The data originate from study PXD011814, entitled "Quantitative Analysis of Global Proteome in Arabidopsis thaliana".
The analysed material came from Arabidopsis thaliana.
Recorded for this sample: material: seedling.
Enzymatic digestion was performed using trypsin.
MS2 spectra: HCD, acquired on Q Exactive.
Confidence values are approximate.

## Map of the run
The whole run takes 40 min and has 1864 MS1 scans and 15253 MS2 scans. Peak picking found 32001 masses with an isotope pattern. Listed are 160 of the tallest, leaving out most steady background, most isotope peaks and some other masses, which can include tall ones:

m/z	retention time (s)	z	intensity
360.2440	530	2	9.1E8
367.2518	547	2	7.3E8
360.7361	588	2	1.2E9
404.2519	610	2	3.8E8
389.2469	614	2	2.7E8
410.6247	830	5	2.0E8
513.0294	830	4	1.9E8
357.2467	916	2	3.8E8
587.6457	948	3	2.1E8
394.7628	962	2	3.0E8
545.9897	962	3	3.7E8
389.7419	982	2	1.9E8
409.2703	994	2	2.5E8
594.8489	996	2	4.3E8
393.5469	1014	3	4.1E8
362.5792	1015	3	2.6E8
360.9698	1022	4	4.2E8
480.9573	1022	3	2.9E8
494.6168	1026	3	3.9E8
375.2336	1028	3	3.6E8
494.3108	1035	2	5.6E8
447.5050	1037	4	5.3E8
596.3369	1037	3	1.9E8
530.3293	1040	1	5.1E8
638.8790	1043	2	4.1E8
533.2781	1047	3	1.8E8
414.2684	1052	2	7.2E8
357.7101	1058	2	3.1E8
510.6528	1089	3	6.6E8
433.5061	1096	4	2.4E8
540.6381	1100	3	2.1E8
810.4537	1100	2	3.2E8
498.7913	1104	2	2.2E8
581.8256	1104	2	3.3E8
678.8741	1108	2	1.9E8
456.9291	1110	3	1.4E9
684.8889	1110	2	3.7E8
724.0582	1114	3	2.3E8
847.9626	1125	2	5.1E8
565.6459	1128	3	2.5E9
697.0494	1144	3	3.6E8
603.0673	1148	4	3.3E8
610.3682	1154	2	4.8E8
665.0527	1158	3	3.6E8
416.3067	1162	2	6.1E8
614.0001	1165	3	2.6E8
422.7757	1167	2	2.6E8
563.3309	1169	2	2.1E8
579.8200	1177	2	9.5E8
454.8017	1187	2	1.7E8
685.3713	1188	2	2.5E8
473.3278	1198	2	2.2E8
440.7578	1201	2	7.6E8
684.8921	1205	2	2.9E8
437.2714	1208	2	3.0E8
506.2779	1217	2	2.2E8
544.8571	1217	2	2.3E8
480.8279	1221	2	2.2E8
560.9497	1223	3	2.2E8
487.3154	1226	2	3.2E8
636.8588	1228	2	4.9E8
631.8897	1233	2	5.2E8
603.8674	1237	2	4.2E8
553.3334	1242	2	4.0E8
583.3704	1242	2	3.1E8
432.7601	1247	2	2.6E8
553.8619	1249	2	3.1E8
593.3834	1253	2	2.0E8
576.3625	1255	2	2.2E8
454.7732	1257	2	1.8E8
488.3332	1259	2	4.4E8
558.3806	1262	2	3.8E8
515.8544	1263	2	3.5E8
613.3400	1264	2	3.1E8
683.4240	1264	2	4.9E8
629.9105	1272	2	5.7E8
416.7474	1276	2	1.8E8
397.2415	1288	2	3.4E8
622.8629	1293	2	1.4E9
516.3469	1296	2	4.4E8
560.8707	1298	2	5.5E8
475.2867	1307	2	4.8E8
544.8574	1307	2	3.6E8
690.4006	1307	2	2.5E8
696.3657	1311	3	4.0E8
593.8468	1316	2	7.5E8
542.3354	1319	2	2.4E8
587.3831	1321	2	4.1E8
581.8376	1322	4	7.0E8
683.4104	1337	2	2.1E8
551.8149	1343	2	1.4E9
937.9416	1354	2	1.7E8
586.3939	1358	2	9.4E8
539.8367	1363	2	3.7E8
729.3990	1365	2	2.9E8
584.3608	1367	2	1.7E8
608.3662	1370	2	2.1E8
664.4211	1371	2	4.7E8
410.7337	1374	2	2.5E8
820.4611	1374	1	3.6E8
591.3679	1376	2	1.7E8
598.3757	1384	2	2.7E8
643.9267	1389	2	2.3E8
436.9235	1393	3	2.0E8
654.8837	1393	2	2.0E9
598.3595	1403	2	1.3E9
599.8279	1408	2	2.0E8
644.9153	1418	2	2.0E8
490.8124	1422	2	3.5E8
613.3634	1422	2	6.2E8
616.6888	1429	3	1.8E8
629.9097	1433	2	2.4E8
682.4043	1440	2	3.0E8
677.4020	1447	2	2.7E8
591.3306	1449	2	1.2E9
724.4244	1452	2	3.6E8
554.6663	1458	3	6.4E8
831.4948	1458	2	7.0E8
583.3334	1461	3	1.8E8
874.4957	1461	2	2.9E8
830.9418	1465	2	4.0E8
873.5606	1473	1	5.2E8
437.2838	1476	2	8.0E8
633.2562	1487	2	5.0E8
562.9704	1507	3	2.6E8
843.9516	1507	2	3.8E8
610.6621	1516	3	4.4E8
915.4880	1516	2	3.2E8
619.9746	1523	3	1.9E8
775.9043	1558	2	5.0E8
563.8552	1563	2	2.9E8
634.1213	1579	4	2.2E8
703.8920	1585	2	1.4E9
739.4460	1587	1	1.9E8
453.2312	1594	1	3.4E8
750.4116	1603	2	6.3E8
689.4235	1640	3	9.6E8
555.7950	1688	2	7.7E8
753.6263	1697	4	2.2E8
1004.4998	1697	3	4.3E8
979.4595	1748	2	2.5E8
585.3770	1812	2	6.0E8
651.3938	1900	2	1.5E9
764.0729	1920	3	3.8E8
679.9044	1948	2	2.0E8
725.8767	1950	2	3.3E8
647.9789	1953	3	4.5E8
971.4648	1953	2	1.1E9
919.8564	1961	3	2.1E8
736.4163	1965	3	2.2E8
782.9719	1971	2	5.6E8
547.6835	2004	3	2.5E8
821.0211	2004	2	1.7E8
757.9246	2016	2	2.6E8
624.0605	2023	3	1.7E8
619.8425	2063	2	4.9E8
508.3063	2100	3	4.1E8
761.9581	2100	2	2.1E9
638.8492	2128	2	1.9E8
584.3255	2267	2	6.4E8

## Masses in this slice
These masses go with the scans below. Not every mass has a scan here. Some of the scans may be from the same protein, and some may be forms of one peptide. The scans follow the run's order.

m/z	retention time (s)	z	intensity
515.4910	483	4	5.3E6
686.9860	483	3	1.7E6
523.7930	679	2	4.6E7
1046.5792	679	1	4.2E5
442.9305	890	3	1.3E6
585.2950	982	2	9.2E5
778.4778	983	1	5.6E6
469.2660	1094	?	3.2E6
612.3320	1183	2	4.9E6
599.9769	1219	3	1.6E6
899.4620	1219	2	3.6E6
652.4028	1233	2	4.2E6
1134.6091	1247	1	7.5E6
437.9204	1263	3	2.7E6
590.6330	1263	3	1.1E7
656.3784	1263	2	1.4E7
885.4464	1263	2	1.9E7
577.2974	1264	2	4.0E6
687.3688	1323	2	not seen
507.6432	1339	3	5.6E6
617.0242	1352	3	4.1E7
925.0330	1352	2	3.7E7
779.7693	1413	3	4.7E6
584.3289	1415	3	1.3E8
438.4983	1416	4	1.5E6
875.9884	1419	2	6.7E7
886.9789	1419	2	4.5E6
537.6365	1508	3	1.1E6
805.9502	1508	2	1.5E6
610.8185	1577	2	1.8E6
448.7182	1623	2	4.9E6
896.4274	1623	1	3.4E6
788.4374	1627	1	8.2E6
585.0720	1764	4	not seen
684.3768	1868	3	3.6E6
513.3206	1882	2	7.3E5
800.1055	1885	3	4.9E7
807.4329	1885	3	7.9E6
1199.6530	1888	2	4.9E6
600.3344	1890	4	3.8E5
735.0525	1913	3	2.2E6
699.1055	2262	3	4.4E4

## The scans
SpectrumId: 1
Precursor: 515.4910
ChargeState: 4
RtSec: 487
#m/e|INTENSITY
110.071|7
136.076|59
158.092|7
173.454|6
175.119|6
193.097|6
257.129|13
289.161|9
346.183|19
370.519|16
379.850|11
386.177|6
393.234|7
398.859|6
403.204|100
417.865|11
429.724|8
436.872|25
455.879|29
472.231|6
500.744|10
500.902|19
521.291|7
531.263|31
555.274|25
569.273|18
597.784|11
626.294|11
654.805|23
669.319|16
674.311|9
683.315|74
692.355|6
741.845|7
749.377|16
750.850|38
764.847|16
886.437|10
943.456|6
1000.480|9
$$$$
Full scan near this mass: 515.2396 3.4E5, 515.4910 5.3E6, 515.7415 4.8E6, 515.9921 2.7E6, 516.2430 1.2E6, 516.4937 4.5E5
Best match: [+229.1629]-YQGGGGHGGHGGGGYQGGGGR [0.99]
From: Glycine-rich protein 3 short isoform (GRP3S, Q9ZSJ6)
Fragment assignments: 110.071 = imm H, 136.076 = imm Y, 158.092 = y1-17, 175.119 = y1, 289.161 = y3, 346.183 = y4, 379.850 = b10(3+), 386.177 = y5-17, 393.234 = b1, 398.859 = b11(3+), 403.204 = y5, 417.865 = b12(3+), 436.872 = b13(3+), 455.879 = b14(3+), 472.231 = b8(2+), 500.744 = b9(2+), 521.291 = b2, 531.263 = y6, 569.273 = b10(2+), 597.784 = b11(2+), 626.294 = b12(2+), 654.805 = b13(2+), 674.311 = b14-18(2+), 683.315 = b14(2+), 692.355 = b5, 749.377 = b6, 764.847 = b15(2+), 886.437 = b7, 943.456 = b8, 1000.480 = b9

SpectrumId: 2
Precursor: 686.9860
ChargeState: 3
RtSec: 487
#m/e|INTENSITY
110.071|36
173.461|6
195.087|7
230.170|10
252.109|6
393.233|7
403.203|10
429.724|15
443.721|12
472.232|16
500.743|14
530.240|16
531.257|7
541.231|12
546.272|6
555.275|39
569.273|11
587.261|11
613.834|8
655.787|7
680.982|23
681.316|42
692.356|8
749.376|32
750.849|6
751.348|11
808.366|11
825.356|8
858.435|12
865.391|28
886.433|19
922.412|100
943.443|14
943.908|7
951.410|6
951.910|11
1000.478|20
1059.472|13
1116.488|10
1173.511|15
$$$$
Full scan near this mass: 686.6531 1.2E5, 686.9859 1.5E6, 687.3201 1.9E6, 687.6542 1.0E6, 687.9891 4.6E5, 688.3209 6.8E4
The same neutral mass as scan 1, at another charge and at about the same time. The peaks in common include that scan's b7, b8, b8(2+), b9, b9(2+), b10(2+), y5 and y6.
Best match: [+229.1629]-YQGGGGHGGHGGGGYQGGGGR [0.99]
From: Glycine-rich protein 3 short isoform (GRP3S, Q9ZSJ6)
Fragment assignments: 110.071 = imm H, 195.087 = internal GH, 230.170 = whole tag, 252.109 = internal GGH, 393.233 = b1, 403.203 = y5, 443.721 = b7(2+), 472.232 = b8(2+), 500.743 = b9(2+), 530.240 = y12(2+), 531.257 = y6, 569.273 = b10(2+), 587.261 = y14(2+), 655.787 = y15(2+), 680.982 = prec-18(3+), 681.316 = prec-17(3+), 692.356 = b5, 749.376 = b6, 751.348 = y8, 808.366 = y9, 825.356 = y20-17(2+), 858.435 = a7, 865.391 = y10, 886.433 = b7, 922.412 = y11, 943.443 = b8, 1000.478 = b9, 1059.472 = y12, 1116.488 = y13, 1173.511 = y14

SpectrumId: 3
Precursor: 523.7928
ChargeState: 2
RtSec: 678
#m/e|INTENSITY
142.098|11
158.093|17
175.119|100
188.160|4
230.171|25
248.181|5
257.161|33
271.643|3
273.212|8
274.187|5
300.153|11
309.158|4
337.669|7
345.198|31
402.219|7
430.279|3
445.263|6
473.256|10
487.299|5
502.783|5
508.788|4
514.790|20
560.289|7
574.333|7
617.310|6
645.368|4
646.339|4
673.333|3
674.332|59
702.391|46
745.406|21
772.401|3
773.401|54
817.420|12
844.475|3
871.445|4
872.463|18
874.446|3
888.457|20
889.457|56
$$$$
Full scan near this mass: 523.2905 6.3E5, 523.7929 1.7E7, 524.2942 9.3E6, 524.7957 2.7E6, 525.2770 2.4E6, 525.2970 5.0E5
Best match: [+229.1629]-DGASGGVVR [0.99]
From: Proteasome subunit beta type-6 (PBA1, Q8LD27)
Fragment assignments: 158.093 = y1-17, 175.119 = y1, 230.171 = whole tag, 257.161 = y2-17, 274.187 = y2, 345.198 = b1, 402.219 = b2, 430.279 = y4, 445.263 = a3, 473.256 = b3, 487.299 = y5, 514.790 = prec-18(2+), 560.289 = b4, 574.333 = y6, 617.310 = b5, 645.368 = y7, 646.339 = a6, 674.332 = b6, 702.391 = y8, 745.406 = a7, 773.401 = b7, 844.475 = a8, 872.463 = b8

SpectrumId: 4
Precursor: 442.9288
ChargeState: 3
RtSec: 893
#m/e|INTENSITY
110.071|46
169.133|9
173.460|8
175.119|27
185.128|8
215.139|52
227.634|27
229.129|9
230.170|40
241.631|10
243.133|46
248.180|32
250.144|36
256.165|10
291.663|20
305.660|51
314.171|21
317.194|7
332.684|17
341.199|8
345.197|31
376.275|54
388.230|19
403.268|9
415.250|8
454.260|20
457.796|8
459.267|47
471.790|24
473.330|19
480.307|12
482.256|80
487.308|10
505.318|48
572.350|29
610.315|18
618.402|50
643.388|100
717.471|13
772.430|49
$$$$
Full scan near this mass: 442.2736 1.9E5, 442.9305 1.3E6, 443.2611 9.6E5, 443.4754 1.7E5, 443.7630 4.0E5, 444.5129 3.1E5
Best match: [+229.1629]-DHQVLEK[+229.1629] [0.99]
From: Metal-dependent protein hydrolase (At3g49320, A0A654FE90)
Fragment assignments: 110.071 = imm H, 230.170 = whole tag, 241.631 = b2(2+), 305.660 = b3(2+), 345.197 = b1, 376.275 = y1, 454.260 = a2, 482.256 = b2, 487.308 = y2-18, 505.318 = y2, 610.315 = b3, 618.402 = y3, 717.471 = y4

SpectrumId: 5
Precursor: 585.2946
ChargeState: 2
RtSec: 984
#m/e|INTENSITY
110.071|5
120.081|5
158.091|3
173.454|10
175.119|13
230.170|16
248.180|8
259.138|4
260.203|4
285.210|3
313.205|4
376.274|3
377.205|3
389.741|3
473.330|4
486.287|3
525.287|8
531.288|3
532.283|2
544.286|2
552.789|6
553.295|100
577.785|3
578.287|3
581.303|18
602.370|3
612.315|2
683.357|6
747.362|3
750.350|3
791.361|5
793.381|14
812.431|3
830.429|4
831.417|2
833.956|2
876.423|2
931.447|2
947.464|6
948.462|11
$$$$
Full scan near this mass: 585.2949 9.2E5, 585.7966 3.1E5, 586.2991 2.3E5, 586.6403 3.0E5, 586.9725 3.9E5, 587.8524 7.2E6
Best match: [+229.1629]-M[+15.9949]PDSAFTR [0.80]; or another sequence or form [0.20]
From: CCG-binding protein 1 (MEE14, Q9XIM0), if the peptide is right
Fragment assignments: 120.081 = imm F, 158.091 = y1-17, 175.119 = y1, 230.170 = whole tag, 259.138 = y2-17, 377.205 = b1, 525.287 = b3-64, 553.295 = prec-64(2+), 581.303 = y5, 612.315 = b4-64, 683.357 = b5-64, 793.381 = y7, 830.429 = b6-64

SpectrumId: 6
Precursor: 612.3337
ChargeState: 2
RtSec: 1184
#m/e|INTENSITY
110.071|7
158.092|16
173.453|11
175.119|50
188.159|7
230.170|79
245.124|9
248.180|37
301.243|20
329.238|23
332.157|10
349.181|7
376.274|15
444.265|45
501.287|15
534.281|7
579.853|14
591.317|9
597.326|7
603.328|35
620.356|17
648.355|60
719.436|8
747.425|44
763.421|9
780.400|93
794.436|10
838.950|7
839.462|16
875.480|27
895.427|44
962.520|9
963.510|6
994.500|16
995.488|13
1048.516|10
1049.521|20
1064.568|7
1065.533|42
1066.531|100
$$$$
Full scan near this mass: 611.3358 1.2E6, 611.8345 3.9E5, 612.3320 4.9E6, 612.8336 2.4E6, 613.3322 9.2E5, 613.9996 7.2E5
Best match: [+229.1629]-VDGFVQSSR [0.99]
From: Thioredoxin-like protein CXXS1 (CXXS1, Q8LDI5)
Fragment assignments: 158.092 = y1-17, 175.119 = y1, 230.170 = whole tag, 245.124 = y2-17, 301.243 = a1, 329.238 = b1, 332.157 = y3-17, 349.181 = y3, 444.265 = b2, 501.287 = b3, 603.328 = prec-18(2+), 620.356 = a4, 648.355 = b4, 747.425 = b5, 780.400 = y7, 875.480 = b6, 895.427 = y8, 962.520 = b7

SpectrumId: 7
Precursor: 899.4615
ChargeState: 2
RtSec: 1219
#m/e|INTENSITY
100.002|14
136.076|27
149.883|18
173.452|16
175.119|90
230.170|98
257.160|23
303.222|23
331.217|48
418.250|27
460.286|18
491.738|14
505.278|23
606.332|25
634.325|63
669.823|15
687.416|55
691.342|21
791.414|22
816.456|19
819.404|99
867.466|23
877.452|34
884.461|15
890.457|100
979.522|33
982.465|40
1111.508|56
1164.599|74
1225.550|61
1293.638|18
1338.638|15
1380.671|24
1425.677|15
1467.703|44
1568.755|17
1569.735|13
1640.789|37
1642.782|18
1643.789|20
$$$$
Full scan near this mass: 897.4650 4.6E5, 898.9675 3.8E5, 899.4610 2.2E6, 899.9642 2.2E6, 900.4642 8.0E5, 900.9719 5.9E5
Best match: [+229.1629]-TSSEGQYENISVVR [0.99]
From: tRNA (guanine-N(7)-)-methyltransferase (At5g24840, Q8GXB7)
Fragment assignments: 136.076 = imm Y, 175.119 = y1, 230.170 = whole tag, 257.160 = y2-17, 303.222 = a1, 331.217 = b1, 418.250 = b2, 460.286 = y4, 505.278 = b3, 606.332 = a4, 634.325 = b4, 687.416 = y6, 691.342 = b5, 816.456 = y7, 819.404 = b6, 890.457 = prec-18(2+), 979.522 = y8, 982.465 = b7, 1111.508 = b8, 1164.599 = y10, 1225.550 = b9, 1293.638 = y11, 1338.638 = b10, 1380.671 = y12, 1425.677 = b11, 1467.703 = y13

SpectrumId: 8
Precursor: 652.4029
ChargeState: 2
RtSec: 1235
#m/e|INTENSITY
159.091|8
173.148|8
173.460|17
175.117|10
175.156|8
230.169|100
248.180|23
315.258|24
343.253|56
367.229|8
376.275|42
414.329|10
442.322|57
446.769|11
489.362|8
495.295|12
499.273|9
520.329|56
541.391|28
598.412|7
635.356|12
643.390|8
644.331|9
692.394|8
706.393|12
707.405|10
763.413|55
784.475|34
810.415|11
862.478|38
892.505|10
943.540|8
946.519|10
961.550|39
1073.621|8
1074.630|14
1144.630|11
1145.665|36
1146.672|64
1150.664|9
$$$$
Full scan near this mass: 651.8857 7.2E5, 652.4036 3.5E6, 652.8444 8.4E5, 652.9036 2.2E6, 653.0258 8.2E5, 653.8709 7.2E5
Best match: [+229.1629]-LVVGADGSK[+229.1629] [0.99]
From: Ubiquinone biosynthesis monooxygenase COQ6, mitochondrial (COQ6, A0A5S9XFA2)
Fragment assignments: 230.169 = whole tag, 315.258 = a1, 343.253 = b1, 376.275 = y1, 414.329 = a2, 442.322 = b2, 520.329 = y3, 541.391 = b3, 598.412 = b4, 635.356 = y4, 643.390 = prec-18(2+), 706.393 = y5, 763.413 = y6, 784.475 = b6, 862.478 = y7, 943.540 = y8-18, 961.550 = y8

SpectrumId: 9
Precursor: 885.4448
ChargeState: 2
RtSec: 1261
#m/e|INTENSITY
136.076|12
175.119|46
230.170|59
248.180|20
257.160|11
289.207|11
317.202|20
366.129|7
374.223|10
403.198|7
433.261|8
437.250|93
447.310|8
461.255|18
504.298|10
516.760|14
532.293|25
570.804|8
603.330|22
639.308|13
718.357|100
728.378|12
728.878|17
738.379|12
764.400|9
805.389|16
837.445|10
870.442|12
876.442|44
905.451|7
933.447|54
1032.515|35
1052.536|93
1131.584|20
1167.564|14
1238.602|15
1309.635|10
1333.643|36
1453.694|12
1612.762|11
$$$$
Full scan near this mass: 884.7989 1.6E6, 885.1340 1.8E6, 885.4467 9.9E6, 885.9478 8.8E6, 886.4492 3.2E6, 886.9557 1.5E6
Best match: [+229.1629]-SGSAADSQVVSDYVR [0.99]
From: Proteasome subunit beta type-6 (PBA1, Q8LD27)
Fragment assignments: 136.076 = imm Y, 175.119 = y1, 230.170 = whole tag, 257.160 = y2-17, 289.207 = a1, 317.202 = b1, 366.129 = internal SDY, 374.223 = b2, 433.261 = a3, 437.250 = y3, 461.255 = b3, 504.298 = a4, 532.293 = b4, 603.330 = b5, 639.308 = y5, 718.357 = b6, 738.379 = y6, 805.389 = b7, 837.445 = y7, 876.442 = prec-18(2+), 905.451 = a8, 933.447 = b8, 1032.515 = b9, 1052.536 = y9, 1131.584 = b10, 1167.564 = y10, 1238.602 = y11, 1309.635 = y12, 1333.643 = b12, 1453.694 = y14

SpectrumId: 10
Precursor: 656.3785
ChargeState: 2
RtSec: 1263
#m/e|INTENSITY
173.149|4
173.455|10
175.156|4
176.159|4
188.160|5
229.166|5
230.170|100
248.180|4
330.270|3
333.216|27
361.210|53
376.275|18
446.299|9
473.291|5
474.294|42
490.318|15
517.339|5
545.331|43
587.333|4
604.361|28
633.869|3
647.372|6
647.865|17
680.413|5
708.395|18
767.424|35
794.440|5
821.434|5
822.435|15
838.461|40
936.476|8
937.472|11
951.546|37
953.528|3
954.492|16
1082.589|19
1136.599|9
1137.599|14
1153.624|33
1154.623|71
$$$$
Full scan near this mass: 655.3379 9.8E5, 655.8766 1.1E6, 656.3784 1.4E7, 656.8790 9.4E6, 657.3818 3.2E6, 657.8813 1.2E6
Best match: [+229.1629]-MLAYNNK[+229.1629] [0.99]
From: Proteasome subunit beta type-6 (PBA1, Q8LD27)
Fragment assignments: 230.170 = whole tag, 333.216 = a1, 361.210 = b1, 376.275 = y1, 446.299 = a2, 473.291 = y2-17, 474.294 = b2, 490.318 = y2, 517.339 = a3, 545.331 = b3, 587.333 = y3-17, 604.361 = y3, 647.372 = prec-18(2+), 647.865 = prec-17(2+), 708.395 = b4, 767.424 = y4, 794.440 = a5, 821.434 = y5-17, 822.435 = b5, 838.461 = y5, 936.476 = b6, 951.546 = y6

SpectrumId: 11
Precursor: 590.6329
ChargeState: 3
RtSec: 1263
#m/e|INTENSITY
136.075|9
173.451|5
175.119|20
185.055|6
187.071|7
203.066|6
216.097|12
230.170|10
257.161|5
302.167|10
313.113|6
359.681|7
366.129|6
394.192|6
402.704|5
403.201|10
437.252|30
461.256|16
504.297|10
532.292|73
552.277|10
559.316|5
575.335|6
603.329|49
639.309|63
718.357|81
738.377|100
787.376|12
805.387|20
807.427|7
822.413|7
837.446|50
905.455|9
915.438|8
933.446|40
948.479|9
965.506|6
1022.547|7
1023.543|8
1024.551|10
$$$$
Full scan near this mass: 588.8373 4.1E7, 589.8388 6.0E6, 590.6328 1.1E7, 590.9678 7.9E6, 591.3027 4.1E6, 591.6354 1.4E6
Same neutral mass as scan 9, at another charge and at about the same time. Shared peaks include scan 9's b6, b7, b8, y1, y3, y5, y6 and y7.
Best match: [+229.1629]-SGSAADSQVVSDYVR [0.99]
From: Proteasome subunit beta type-6 (PBA1, Q8LD27)
Fragment assignments: 136.075 = imm Y, 175.119 = y1, 185.055 = internal DS-18, 187.071 = internal AD, 203.066 = internal DS, 216.097 = internal SQ, 230.170 = whole tag, 257.161 = y2-17, 366.129 = internal SDY, 437.252 = y3, 461.256 = b3, 504.297 = a4, 532.292 = b4, 552.277 = y4, 575.335 = a5, 603.329 = b5, 639.309 = y5, 718.357 = b6, 738.377 = y6, 787.376 = b7-18, 805.387 = b7, 837.446 = y7, 905.455 = a8, 915.438 = b8-18, 933.446 = b8, 948.479 = y8-17, 965.506 = y8

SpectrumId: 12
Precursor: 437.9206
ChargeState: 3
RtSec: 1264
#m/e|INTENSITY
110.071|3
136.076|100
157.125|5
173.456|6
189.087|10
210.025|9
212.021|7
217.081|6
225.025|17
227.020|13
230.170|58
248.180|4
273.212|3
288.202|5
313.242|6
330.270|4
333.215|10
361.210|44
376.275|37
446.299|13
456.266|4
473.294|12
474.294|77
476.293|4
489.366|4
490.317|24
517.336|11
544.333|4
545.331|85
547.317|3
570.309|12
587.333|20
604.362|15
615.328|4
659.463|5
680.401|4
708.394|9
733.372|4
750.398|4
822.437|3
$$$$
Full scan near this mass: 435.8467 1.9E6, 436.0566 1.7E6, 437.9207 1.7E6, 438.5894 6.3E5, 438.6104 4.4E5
Same neutral mass as scan 10, in a different charge state and at about the same time. Recurring here: scan 10's b1, b2, b3, b4, b5, y1, y2 and y3.
Best match: [+229.1629]-MLAYNNK[+229.1629] [0.99]
From: Proteasome subunit beta type-6 (PBA1, Q8LD27)
Fragment assignments: 136.076 = imm Y, 230.170 = whole tag, 333.215 = a1, 361.210 = b1, 376.275 = y1, 446.299 = a2, 473.294 = y2-17, 474.294 = b2, 490.317 = y2, 517.336 = a3, 545.331 = b3, 587.333 = y3-17, 604.362 = y3, 680.401 = a4, 708.394 = b4, 750.398 = y4-17, 822.437 = b5

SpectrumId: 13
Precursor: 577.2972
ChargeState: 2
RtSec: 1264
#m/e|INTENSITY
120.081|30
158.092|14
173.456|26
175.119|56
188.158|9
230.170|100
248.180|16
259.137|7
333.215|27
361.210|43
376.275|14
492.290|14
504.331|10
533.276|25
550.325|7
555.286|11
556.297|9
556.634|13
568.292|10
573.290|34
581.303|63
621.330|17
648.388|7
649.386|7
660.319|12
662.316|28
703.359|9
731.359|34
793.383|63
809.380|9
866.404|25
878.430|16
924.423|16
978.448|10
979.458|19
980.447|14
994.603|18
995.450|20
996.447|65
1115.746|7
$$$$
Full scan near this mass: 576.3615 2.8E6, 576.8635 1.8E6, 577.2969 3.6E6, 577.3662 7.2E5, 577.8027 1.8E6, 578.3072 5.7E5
Best match: [+229.1629]-MPDSAFTR [0.90]
From: CCG-binding protein 1 (MEE14, Q9XIM0)
Fragment assignments: 120.081 = imm F, 158.092 = y1-17, 175.119 = y1, 230.170 = whole tag, 259.137 = y2-17, 333.215 = a1, 361.210 = b1, 568.292 = prec-18(2+), 573.290 = b3, 581.303 = y5, 660.319 = b4, 703.359 = a5, 731.359 = b5, 793.383 = y7, 878.430 = b6

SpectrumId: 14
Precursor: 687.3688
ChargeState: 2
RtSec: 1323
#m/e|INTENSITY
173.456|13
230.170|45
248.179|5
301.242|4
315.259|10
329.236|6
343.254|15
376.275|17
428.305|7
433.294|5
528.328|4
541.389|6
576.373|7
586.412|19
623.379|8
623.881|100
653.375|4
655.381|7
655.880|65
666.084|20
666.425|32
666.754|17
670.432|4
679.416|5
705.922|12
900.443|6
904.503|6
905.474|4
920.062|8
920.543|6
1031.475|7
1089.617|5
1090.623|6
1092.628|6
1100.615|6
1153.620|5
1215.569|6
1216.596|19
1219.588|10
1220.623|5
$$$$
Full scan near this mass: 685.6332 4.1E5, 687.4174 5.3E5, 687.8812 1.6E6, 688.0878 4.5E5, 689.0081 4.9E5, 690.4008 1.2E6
Best match: [+229.1629]-LMC[+57.0215]SYGGK[+229.1629] [0.90]
From: Gb|AAD14519.1 (At5g09620, Q9LXC6)
Fragment assignments: 230.170 = whole tag, 315.259 = a1, 343.254 = b1, 376.275 = y1, 433.294 = y2, 653.375 = y4, 900.443 = y6, 1031.475 = y7

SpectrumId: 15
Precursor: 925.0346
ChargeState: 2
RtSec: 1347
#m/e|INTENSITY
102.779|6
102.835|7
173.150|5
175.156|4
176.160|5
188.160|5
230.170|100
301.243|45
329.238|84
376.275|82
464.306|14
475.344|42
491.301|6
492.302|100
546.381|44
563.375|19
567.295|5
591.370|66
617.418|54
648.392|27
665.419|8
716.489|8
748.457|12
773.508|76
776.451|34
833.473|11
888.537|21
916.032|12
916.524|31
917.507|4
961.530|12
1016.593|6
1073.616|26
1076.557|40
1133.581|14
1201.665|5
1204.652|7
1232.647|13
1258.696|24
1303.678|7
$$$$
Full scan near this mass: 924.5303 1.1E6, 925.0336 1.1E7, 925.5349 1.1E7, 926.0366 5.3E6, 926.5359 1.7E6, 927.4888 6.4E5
Best match: [+229.1629]-VYVGQGQDGVAAVK[+229.1629] [0.99]
From: Jacalin-related lectin 34 (JAL34, O04310)
Fragment assignments: 230.170 = whole tag, 301.243 = a1, 329.238 = b1, 376.275 = y1, 464.306 = a2, 475.344 = y2, 492.302 = b2, 546.381 = y3, 563.375 = a3, 591.370 = b3, 617.418 = y4, 648.392 = b4, 716.489 = y5, 748.457 = a5, 773.508 = y6, 776.451 = b5, 833.473 = b6, 888.537 = y7, 916.032 = prec-18(2+), 916.524 = prec-17(2+), 961.530 = b7, 1016.593 = y8, 1073.616 = y9, 1076.557 = b8, 1133.581 = b9, 1201.665 = y10, 1204.652 = a10, 1232.647 = b10, 1258.696 = y11, 1303.678 = b11

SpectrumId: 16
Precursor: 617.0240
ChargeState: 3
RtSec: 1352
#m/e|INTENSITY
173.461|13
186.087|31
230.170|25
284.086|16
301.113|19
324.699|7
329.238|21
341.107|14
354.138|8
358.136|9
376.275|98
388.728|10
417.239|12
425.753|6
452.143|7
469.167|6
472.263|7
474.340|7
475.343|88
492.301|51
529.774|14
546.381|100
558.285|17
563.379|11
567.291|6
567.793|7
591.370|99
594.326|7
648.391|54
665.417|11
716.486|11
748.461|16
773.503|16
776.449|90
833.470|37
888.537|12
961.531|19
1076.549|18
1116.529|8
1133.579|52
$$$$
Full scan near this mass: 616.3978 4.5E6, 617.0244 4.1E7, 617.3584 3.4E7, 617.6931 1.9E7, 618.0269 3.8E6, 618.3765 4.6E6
Same neutral mass as scan 15, at another charge and at about the same time. Shared peaks include that scan's b8, b9, y1, y2, y3, y5, y6 and y7.
Best match: [+229.1629]-VYVGQGQDGVAAVK[+229.1629] [0.99]
From: Jacalin-related lectin 34 (JAL34, O04310)
Fragment assignments: 186.087 = internal GQ, 230.170 = whole tag, 301.113 = internal GQD, 329.238 = b1, 358.136 = internal GQDG, 376.275 = y1, 475.343 = y2, 492.301 = b2, 546.381 = y3, 563.379 = a3, 591.370 = b3, 648.391 = b4, 716.486 = y5, 773.503 = y6, 776.449 = b5, 833.470 = b6, 888.537 = y7, 961.531 = b7, 1076.549 = b8, 1133.579 = b9

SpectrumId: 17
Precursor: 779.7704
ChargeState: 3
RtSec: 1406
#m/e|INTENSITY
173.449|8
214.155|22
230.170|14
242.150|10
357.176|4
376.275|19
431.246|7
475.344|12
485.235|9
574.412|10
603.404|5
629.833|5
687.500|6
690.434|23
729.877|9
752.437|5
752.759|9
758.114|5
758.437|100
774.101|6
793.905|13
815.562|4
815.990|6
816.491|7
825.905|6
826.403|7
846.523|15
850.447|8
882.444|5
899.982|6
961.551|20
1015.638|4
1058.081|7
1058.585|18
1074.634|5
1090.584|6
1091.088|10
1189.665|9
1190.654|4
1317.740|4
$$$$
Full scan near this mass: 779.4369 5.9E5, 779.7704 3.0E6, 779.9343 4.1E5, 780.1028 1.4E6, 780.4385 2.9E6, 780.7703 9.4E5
Best match: [+229.1629]-DNM[+15.9949]TK[+229.1629]EEAEQLVVK[+229.1629] [0.99]
From: Proteasome subunit beta type-6 (PBA1, Q8LD27)
Fragment assignments: 230.170 = whole tag, 376.275 = y1, 431.246 = a2, 475.344 = y2, 574.412 = y3, 687.500 = y4, 758.437 = prec-64(3+), 774.101 = prec-17(3+), 815.562 = y5, 815.990 = y10(2+), 816.491 = y10(2+) 13C, 825.905 = b10(2+), 826.403 = b10(2+) 13C, 882.444 = b11(2+), 1015.638 = y7

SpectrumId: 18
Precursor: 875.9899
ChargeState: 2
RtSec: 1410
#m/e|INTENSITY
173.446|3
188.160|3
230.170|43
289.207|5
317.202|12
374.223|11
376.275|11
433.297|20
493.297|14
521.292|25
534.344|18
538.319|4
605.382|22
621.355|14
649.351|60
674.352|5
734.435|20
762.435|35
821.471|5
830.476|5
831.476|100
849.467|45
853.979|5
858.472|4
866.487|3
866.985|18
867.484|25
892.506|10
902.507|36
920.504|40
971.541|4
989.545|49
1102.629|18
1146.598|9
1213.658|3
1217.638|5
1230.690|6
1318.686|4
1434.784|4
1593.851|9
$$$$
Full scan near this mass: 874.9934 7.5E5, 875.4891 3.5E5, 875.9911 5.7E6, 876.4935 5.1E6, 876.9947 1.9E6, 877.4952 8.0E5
Best match: [+229.1629]-SGFQISAPEATGK[+229.1629] [0.99]
From: Jacalin-related lectin 34 (JAL34, O04310)
Fragment assignments: 230.170 = whole tag, 289.207 = a1, 317.202 = b1, 374.223 = b2, 376.275 = y1, 433.297 = y2, 493.297 = a3, 521.292 = b3, 534.344 = y3, 605.382 = y4, 621.355 = a4, 649.351 = b4, 734.435 = a5, 762.435 = b5, 821.471 = a6, 831.476 = y6, 849.467 = b6, 866.985 = prec-18(2+), 867.484 = prec-17(2+), 892.506 = a7, 902.507 = y7, 920.504 = b7, 971.541 = y8-18, 989.545 = y8, 1102.629 = y9, 1146.598 = b9, 1213.658 = y10-17, 1217.638 = b10, 1230.690 = y10, 1318.686 = b11, 1434.784 = y12

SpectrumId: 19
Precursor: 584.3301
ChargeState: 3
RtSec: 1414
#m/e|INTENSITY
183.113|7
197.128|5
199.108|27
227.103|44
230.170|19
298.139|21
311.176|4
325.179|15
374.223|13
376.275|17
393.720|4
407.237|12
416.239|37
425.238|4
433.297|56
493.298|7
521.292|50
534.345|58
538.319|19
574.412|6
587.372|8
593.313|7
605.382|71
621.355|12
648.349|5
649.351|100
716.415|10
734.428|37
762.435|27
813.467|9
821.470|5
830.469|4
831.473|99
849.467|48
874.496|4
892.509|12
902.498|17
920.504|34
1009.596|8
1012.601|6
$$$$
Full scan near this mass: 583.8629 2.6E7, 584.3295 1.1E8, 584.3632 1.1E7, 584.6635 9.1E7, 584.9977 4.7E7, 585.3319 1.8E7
The same neutral mass as scan 18, in a different charge state and at about the same time. Recurring here: that scan's b5, b6, b7, y1, y2, y3, y4 and y6.
Best match: [+229.1629]-SGFQISAPEATGK[+229.1629] [0.99]
From: Jacalin-related lectin 34 (JAL34, O04310)
Fragment assignments: 199.108 = internal PE-28, 227.103 = internal PE, 230.170 = whole tag, 298.139 = internal APE, 374.223 = b2, 376.275 = y1, 407.237 = y6-18(2+), 416.239 = y6(2+), 433.297 = y2, 493.298 = a3, 521.292 = b3, 534.345 = y3, 587.372 = y4-18, 605.382 = y4, 621.355 = a4, 649.351 = b4, 716.415 = y5-18, 734.428 = y5, 762.435 = b5, 813.467 = y6-18, 821.470 = a6, 831.473 = y6, 849.467 = b6, 892.509 = a7, 920.504 = b7

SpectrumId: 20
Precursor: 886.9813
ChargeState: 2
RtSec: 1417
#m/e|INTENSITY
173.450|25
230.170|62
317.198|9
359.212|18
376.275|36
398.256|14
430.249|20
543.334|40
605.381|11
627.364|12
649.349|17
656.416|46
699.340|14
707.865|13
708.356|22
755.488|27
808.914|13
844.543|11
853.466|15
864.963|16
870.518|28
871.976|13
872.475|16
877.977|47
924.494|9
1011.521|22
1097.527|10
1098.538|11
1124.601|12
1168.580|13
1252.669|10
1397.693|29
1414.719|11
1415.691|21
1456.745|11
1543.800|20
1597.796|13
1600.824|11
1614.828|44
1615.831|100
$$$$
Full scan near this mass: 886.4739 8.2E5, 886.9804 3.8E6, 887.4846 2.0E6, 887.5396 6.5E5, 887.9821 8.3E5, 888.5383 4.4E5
Relative to scan 19, this peptide measures about 21.98 Da heavier. The peaks in common include scan 19's b4, y1 and y4. Shifted by that mass: that scan's y6 to 853.466.
Best match: [+229.1629]-SGFQISAPEATGK[+229.1629] + a sodium ion in place of a proton (+21.982 Da) (site open) [0.90]
From: Jacalin-related lectin 34 (JAL34, O04310)
Fragment assignments: 230.170 = whole tag, 317.198 = b1, 376.275 = y1, 605.381 = y4, 649.349 = b4, 853.466 = y6, 877.977 = prec-18(2+), 924.494 = y7, 1011.521 = y8, 1124.601 = y9, 1168.580 = b9, 1252.669 = y10, 1397.693 = b12, 1456.745 = y12

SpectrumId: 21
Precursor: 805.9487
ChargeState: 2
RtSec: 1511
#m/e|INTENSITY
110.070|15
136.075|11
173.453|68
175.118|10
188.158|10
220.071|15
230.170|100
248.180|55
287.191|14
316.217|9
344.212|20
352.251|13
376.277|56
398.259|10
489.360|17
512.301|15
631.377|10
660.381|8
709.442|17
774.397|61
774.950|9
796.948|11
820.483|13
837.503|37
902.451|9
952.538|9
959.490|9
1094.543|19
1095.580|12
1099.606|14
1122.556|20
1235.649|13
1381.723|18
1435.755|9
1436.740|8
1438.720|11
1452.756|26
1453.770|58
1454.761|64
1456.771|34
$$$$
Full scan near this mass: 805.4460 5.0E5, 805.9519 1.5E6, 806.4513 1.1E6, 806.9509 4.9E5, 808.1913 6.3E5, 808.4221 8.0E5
Best match: [+229.1629]-GGPAFDQGYLK[+229.1629] [0.99]
From: Ammonium transporter 2 (AMT2, Q9M6N7)
Fragment assignments: 136.075 = imm Y, 230.170 = whole tag, 287.191 = b1, 316.217 = a2, 344.212 = b2, 376.277 = y1, 489.360 = y2, 512.301 = b4, 709.442 = y4, 774.397 = b6, 796.948 = prec-18(2+), 820.483 = y5-17, 837.503 = y5, 902.451 = b7, 952.538 = y6, 959.490 = b8, 1094.543 = a9, 1099.606 = y7, 1122.556 = b9, 1235.649 = b10

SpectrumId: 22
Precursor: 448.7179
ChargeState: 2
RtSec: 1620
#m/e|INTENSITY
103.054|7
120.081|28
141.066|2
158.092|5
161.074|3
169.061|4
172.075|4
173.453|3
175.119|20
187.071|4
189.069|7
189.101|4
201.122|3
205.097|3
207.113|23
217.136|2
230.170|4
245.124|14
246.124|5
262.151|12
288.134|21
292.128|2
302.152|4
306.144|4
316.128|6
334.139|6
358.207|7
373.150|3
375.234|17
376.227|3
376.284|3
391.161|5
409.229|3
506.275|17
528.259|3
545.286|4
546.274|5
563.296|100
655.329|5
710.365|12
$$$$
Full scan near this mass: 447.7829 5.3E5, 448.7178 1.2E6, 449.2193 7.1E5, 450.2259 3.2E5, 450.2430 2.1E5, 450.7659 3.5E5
Best match: [+42.0106]-GSFGMLSR [0.99]
From: Aromatic aminotransferase ISS1 (ISS1, Q9C969)
Fragment assignments: 120.081 = imm F, 158.092 = y1-17, 161.074 = internal GM-28, 169.061 = b2-18, 175.119 = y1, 187.071 = b2, 189.069 = internal GM, 201.122 = internal LS, 205.097 = internal FG, 245.124 = y2-17, 262.151 = y2, 292.128 = internal SFG, 302.152 = internal GML, 306.144 = a3, 316.128 = b3-18, 334.139 = b3, 358.207 = y3-17, 373.150 = b4-18, 375.234 = y3, 391.161 = b4, 506.275 = y4, 545.286 = y5-18, 546.274 = y5-17, 563.296 = y5, 710.365 = y6

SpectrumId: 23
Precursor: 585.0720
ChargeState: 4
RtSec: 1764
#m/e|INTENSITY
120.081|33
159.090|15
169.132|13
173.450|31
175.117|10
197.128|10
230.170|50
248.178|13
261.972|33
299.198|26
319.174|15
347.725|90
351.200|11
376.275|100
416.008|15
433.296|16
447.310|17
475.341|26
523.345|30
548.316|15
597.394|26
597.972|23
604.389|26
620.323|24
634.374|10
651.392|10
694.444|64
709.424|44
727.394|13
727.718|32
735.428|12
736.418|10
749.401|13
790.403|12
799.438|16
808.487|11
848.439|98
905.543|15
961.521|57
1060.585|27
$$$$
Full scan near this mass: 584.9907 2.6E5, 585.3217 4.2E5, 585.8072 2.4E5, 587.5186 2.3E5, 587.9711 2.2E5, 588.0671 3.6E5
Best match: unassigned

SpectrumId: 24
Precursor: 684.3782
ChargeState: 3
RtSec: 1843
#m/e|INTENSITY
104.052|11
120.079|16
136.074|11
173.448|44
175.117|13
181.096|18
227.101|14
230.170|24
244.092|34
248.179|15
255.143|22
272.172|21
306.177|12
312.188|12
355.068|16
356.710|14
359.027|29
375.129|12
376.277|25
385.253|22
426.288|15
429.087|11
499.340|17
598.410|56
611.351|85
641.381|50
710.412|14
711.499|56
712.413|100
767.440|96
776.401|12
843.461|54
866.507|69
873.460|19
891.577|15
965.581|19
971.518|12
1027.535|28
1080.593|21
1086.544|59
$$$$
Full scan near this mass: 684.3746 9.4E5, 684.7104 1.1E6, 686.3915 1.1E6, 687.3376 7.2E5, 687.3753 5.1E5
Best match: [+229.1629]-PVSQAMQDVVGVPEIPR [0.99]
From: hypothetical protein (At4g34290, A0A178UX40)
Fragment assignments: 104.052 = imm M, 175.117 = y1, 227.101 = internal PE, 230.170 = whole tag, 244.092 = internal QD, 255.143 = y2-17, 272.172 = y2, 306.177 = y5(2+), 385.253 = y3, 426.288 = b2, 611.351 = y5, 641.381 = b4, 710.412 = y6, 712.413 = b5, 767.440 = y7, 843.461 = b6, 866.507 = y8, 965.581 = y9, 971.518 = b7, 1080.593 = y10, 1086.544 = b8

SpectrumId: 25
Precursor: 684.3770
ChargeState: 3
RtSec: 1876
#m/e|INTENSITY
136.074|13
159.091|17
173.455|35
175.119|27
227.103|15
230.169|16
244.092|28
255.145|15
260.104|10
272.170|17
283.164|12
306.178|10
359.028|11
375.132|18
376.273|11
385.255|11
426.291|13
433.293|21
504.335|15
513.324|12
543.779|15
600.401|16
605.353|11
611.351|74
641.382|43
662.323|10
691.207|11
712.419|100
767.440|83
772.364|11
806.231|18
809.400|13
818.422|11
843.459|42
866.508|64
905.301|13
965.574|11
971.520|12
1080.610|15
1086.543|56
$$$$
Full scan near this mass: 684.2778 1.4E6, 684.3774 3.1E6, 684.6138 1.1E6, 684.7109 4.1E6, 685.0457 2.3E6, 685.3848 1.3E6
The same precursor as scan 24. Recurring here: scan 24's y2, y3, y5, y5(2+), y7, y8, y9 and y10.
Best match: [+229.1629]-PVSQAMQDVVGVPEIPR [0.99]
From: hypothetical protein (At4g34290, A0A178UX40)
Fragment assignments: 175.119 = y1, 227.103 = internal PE, 230.169 = whole tag, 244.092 = internal QD, 255.145 = y2-17, 260.104 = internal MQ, 272.170 = y2, 306.178 = y5(2+), 375.132 = internal MQD, 385.255 = y3, 426.291 = b2, 513.324 = b3, 611.351 = y5, 641.382 = b4, 712.419 = b5, 767.440 = y7, 843.459 = b6, 866.508 = y8, 965.574 = y9, 971.520 = b7, 1080.610 = y10, 1086.543 = b8

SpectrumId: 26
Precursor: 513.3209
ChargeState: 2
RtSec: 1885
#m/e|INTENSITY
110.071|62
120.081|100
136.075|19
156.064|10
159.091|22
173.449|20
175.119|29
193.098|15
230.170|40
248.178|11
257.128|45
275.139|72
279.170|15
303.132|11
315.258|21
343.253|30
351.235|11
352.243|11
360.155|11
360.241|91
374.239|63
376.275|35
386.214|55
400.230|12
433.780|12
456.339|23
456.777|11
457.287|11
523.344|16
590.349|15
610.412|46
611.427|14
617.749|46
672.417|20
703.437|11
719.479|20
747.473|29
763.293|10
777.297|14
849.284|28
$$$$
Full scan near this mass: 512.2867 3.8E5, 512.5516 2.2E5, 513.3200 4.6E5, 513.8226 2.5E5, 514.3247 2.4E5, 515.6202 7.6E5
Best match: [+229.1629]-LIGPHFL [0.80]; or another sequence or form [0.20]
From: hypothetical protein (At4g34290, A0A178UX40), if the peptide is right
Fragment assignments: 110.071 = imm H, 120.081 = imm F, 230.170 = whole tag, 279.170 = y2, 315.258 = a1, 343.253 = b1, 374.239 = b5(2+), 456.339 = b2, 610.412 = b4, 719.479 = a5, 747.473 = b5

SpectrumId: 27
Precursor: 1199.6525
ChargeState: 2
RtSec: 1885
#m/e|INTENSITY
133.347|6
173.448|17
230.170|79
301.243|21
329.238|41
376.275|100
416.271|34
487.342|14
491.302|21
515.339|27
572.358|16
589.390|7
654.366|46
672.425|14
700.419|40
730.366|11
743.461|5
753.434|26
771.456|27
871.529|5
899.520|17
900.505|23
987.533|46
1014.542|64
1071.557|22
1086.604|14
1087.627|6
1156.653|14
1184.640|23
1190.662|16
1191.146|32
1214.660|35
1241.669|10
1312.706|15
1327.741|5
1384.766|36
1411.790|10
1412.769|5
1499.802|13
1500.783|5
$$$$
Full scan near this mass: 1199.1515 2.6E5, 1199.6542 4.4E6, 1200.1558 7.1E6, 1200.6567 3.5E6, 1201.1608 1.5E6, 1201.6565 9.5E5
Best match: [+229.1629]-VSVGQAQDGIGAVSFVYDK[+229.1629] [0.99]
From: Jacalin-related lectin 34 (JAL34, O04310)
Fragment assignments: 230.170 = whole tag, 301.243 = a1, 329.238 = b1, 376.275 = y1, 416.271 = b2, 487.342 = a3, 491.302 = y2, 515.339 = b3, 572.358 = b4, 654.366 = y3, 672.425 = a5, 700.419 = b5, 743.461 = a6, 753.434 = y4, 771.456 = b6, 899.520 = b7, 900.505 = y5, 987.533 = y6, 1014.542 = b8, 1071.557 = b9, 1086.604 = y7, 1156.653 = a10, 1184.640 = b10, 1191.146 = prec-17(2+), 1214.660 = y9, 1241.669 = b11, 1312.706 = b12, 1327.741 = y10, 1384.766 = y11, 1499.802 = y12

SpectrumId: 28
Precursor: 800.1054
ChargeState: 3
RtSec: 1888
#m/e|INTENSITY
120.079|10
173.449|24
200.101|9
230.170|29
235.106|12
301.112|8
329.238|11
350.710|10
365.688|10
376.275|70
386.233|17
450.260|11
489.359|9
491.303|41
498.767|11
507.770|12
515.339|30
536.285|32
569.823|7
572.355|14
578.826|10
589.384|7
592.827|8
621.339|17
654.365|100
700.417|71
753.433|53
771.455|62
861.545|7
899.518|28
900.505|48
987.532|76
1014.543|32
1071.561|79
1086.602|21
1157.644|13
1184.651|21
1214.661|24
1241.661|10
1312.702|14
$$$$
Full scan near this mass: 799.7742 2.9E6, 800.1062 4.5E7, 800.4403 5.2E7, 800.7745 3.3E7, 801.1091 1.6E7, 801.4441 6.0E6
Same neutral mass as scan 27, at another charge and at about the same time. Shared peaks include that scan's y1, y2, y3, y4, y5, y6, y7 and y9.
Best match: [+229.1629]-VSVGQAQDGIGAVSFVYDK[+229.1629] [0.99]
From: Jacalin-related lectin 34 (JAL34, O04310)
Fragment assignments: 120.079 = imm F, 200.101 = internal QA, 230.170 = whole tag, 235.106 = internal SF, 301.112 = internal QDG, 329.238 = b1, 376.275 = y1, 491.303 = y2, 515.339 = b3, 572.355 = b4, 654.365 = y3, 700.417 = b5, 753.433 = y4, 771.455 = b6, 899.518 = b7, 900.505 = y5, 987.532 = y6, 1014.543 = b8, 1071.561 = b9, 1086.602 = y7, 1157.644 = y8, 1184.651 = b10, 1214.661 = y9, 1241.661 = b11, 1312.702 = b12

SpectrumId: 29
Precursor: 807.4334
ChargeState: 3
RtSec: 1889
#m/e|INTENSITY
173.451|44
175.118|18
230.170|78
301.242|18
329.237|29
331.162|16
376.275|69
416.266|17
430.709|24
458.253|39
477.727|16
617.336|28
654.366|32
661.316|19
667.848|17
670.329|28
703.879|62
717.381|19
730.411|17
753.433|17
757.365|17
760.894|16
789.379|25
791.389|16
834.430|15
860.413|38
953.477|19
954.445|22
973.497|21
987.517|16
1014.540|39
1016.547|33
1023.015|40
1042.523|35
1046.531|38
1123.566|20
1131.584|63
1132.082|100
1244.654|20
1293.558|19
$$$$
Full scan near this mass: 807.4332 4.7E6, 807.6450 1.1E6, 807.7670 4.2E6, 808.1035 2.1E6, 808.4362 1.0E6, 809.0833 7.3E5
Best match: unidentified

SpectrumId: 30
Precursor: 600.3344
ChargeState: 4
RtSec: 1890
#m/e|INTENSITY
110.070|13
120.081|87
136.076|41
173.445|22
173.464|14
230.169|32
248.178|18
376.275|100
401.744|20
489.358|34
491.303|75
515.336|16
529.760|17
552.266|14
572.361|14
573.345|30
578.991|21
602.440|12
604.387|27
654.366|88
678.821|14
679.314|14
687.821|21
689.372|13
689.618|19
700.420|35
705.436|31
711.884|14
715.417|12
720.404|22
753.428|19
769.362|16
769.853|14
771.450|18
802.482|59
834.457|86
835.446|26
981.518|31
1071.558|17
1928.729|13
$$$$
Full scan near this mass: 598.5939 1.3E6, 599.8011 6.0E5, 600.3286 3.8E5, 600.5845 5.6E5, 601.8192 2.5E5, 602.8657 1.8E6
Same neutral mass as scan 28, at another charge and at about the same time. Recurring here: scan 28's b4, b5, b6, b9, y1, y2, y3 and y4.
Best match: [+229.1629]-VSVGQAQDGIGAVSFVYDK[+229.1629] [0.90]
From: Jacalin-related lectin 34 (JAL34, O04310)
Fragment assignments: 120.081 = imm F, 136.076 = imm Y, 230.169 = whole tag, 376.275 = y1, 491.303 = y2, 515.336 = b3, 572.361 = b4, 654.366 = y3, 700.420 = b5, 753.428 = y4, 771.450 = b6, 1071.558 = b9

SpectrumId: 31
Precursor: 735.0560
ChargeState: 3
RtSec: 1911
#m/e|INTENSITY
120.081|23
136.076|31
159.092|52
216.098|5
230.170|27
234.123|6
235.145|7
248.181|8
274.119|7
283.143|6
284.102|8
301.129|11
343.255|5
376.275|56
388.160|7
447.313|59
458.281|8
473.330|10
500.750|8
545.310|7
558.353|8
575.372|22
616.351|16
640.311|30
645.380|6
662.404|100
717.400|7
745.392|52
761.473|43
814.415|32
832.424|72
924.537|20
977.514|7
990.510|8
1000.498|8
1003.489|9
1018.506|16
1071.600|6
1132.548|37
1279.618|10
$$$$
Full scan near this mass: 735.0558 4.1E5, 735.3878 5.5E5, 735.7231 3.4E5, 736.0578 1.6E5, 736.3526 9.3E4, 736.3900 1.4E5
Best match: [+229.1629]-IDSAESWNFYVSQAK[+229.1629] [0.99]
From: Thioredoxin-like protein CXXS1 (CXXS1, Q8LDI5)
Fragment assignments: 120.081 = imm F, 136.076 = imm Y, 159.092 = imm W, 216.098 = internal SQ, 230.170 = whole tag, 274.119 = internal SW, 301.129 = internal WN, 343.255 = b1, 376.275 = y1, 388.160 = internal SWN, 447.313 = y2, 458.281 = b2, 545.310 = b3, 575.372 = y3, 616.351 = b4, 645.380 = y4-17, 662.404 = y4, 717.400 = a5, 745.392 = b5, 761.473 = y5, 814.415 = b6-18, 832.424 = b6, 924.537 = y6, 990.510 = a7, 1000.498 = b7-18, 1018.506 = b7, 1071.600 = y7, 1132.548 = b8, 1279.618 = b9

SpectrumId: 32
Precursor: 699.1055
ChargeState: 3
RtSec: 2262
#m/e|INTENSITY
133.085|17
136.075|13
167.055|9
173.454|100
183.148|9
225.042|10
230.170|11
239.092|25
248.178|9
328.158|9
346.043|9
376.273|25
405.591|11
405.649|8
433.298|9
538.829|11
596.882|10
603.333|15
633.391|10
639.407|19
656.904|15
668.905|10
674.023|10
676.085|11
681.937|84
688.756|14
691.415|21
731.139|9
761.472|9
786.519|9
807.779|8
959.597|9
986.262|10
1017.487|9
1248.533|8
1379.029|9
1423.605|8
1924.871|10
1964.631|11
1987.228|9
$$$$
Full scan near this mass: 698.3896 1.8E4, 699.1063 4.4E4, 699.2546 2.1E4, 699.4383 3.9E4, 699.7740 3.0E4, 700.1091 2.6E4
Best match: unknown

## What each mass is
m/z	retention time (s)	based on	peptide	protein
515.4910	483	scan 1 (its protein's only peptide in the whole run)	[+229.1629]-YQGGGGHGGHGGGGYQGGGGR	GRP3S (rests on one peptide)
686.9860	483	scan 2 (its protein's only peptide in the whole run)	[+229.1629]-YQGGGGHGGHGGGGYQGGGGR	GRP3S (rests on one peptide)
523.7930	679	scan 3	[+229.1629]-DGASGGVVR	PBA1
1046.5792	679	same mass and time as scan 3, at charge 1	[+229.1629]-DGASGGVVR	PBA1
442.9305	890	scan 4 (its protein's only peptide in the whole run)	[+229.1629]-DHQVLEK[+229.1629]	Metal-dependent protein hydrolase (A0A654FE90) (rests on one peptide)
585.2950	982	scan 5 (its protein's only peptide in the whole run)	[+229.1629]-M[+15.9949]PDSAFTR (uncertain)	MEE14, if the peptide is right (rests on one peptide)
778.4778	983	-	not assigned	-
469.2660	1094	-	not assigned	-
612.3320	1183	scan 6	[+229.1629]-VDGFVQSSR	CXXS1
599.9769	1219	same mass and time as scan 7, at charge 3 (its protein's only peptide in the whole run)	[+229.1629]-TSSEGQYENISVVR	At5g24840 (rests on one peptide)
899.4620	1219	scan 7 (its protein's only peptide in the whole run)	[+229.1629]-TSSEGQYENISVVR	At5g24840 (rests on one peptide)
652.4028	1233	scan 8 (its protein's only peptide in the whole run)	[+229.1629]-LVVGADGSK[+229.1629]	COQ6 (rests on one peptide)
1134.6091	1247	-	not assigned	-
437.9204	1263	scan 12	[+229.1629]-MLAYNNK[+229.1629]	PBA1
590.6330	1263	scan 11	[+229.1629]-SGSAADSQVVSDYVR	PBA1
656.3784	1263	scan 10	[+229.1629]-MLAYNNK[+229.1629]	PBA1
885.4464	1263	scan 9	[+229.1629]-SGSAADSQVVSDYVR	PBA1
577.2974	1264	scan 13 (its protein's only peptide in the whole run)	[+229.1629]-MPDSAFTR	MEE14 (rests on one peptide)
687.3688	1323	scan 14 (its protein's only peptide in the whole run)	[+229.1629]-LMC[+57.0215]SYGGK[+229.1629]	Gb|AAD14519.1 (Q9LXC6) (rests on one peptide)
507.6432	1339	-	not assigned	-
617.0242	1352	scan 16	[+229.1629]-VYVGQGQDGVAAVK[+229.1629]	JAL34
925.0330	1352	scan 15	[+229.1629]-VYVGQGQDGVAAVK[+229.1629]	JAL34
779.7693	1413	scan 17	[+229.1629]-DNM[+15.9949]TK[+229.1629]EEAEQLVVK[+229.1629]	PBA1
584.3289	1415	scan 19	[+229.1629]-SGFQISAPEATGK[+229.1629]	JAL34
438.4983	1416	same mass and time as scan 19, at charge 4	[+229.1629]-SGFQISAPEATGK[+229.1629]	JAL34
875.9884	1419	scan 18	[+229.1629]-SGFQISAPEATGK[+229.1629]	JAL34
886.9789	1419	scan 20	[+229.1629]-SGFQISAPEATGK[+229.1629] with a sodium ion in place of a proton (+21.982 Da) (unlocalised)	JAL34
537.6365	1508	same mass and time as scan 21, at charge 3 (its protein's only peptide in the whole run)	[+229.1629]-GGPAFDQGYLK[+229.1629]	AMT2 (rests on one peptide)
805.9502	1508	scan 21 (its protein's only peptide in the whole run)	[+229.1629]-GGPAFDQGYLK[+229.1629]	AMT2 (rests on one peptide)
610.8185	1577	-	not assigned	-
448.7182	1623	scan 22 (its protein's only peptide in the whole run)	[+42.0106]-GSFGMLSR	ISS1 (rests on one peptide)
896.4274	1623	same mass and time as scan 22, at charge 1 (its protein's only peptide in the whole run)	[+42.0106]-GSFGMLSR	ISS1 (rests on one peptide)
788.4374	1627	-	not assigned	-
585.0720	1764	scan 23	not assigned	-
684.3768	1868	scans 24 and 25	[+229.1629]-PVSQAMQDVVGVPEIPR	hypothetical protein (A0A178UX40)
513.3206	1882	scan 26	[+229.1629]-LIGPHFL (uncertain)	hypothetical protein (A0A178UX40), if the peptide is right
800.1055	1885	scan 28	[+229.1629]-VSVGQAQDGIGAVSFVYDK[+229.1629]	JAL34
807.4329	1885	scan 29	not assigned	-
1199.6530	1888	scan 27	[+229.1629]-VSVGQAQDGIGAVSFVYDK[+229.1629]	JAL34
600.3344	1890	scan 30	[+229.1629]-VSVGQAQDGIGAVSFVYDK[+229.1629]	JAL34
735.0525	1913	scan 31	[+229.1629]-IDSAESWNFYVSQAK[+229.1629]	CXXS1
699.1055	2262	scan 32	not assigned	-

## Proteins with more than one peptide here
- Scans 3, 9, 10, 11, 12 and 17: 4 peptides of Proteasome subunit beta type-6 (PBA1, Q8LD27). These scans cover residues 58-72, 97-103, 157-170 and 179-187 of its 233 residues.
- Scans 6 and 31: 2 peptides of Thioredoxin-like protein CXXS1 (CXXS1, Q8LDI5). These scans cover residues 7-21 and 105-113 of its 118 residues.
- Scans 15, 16, 18, 19, 20, 27, 28 and 30: 3 peptides of Jacalin-related lectin 34 (JAL34, O04310). These scans cover residues 93-105, 431-444 and 585-603 of its 705 residues.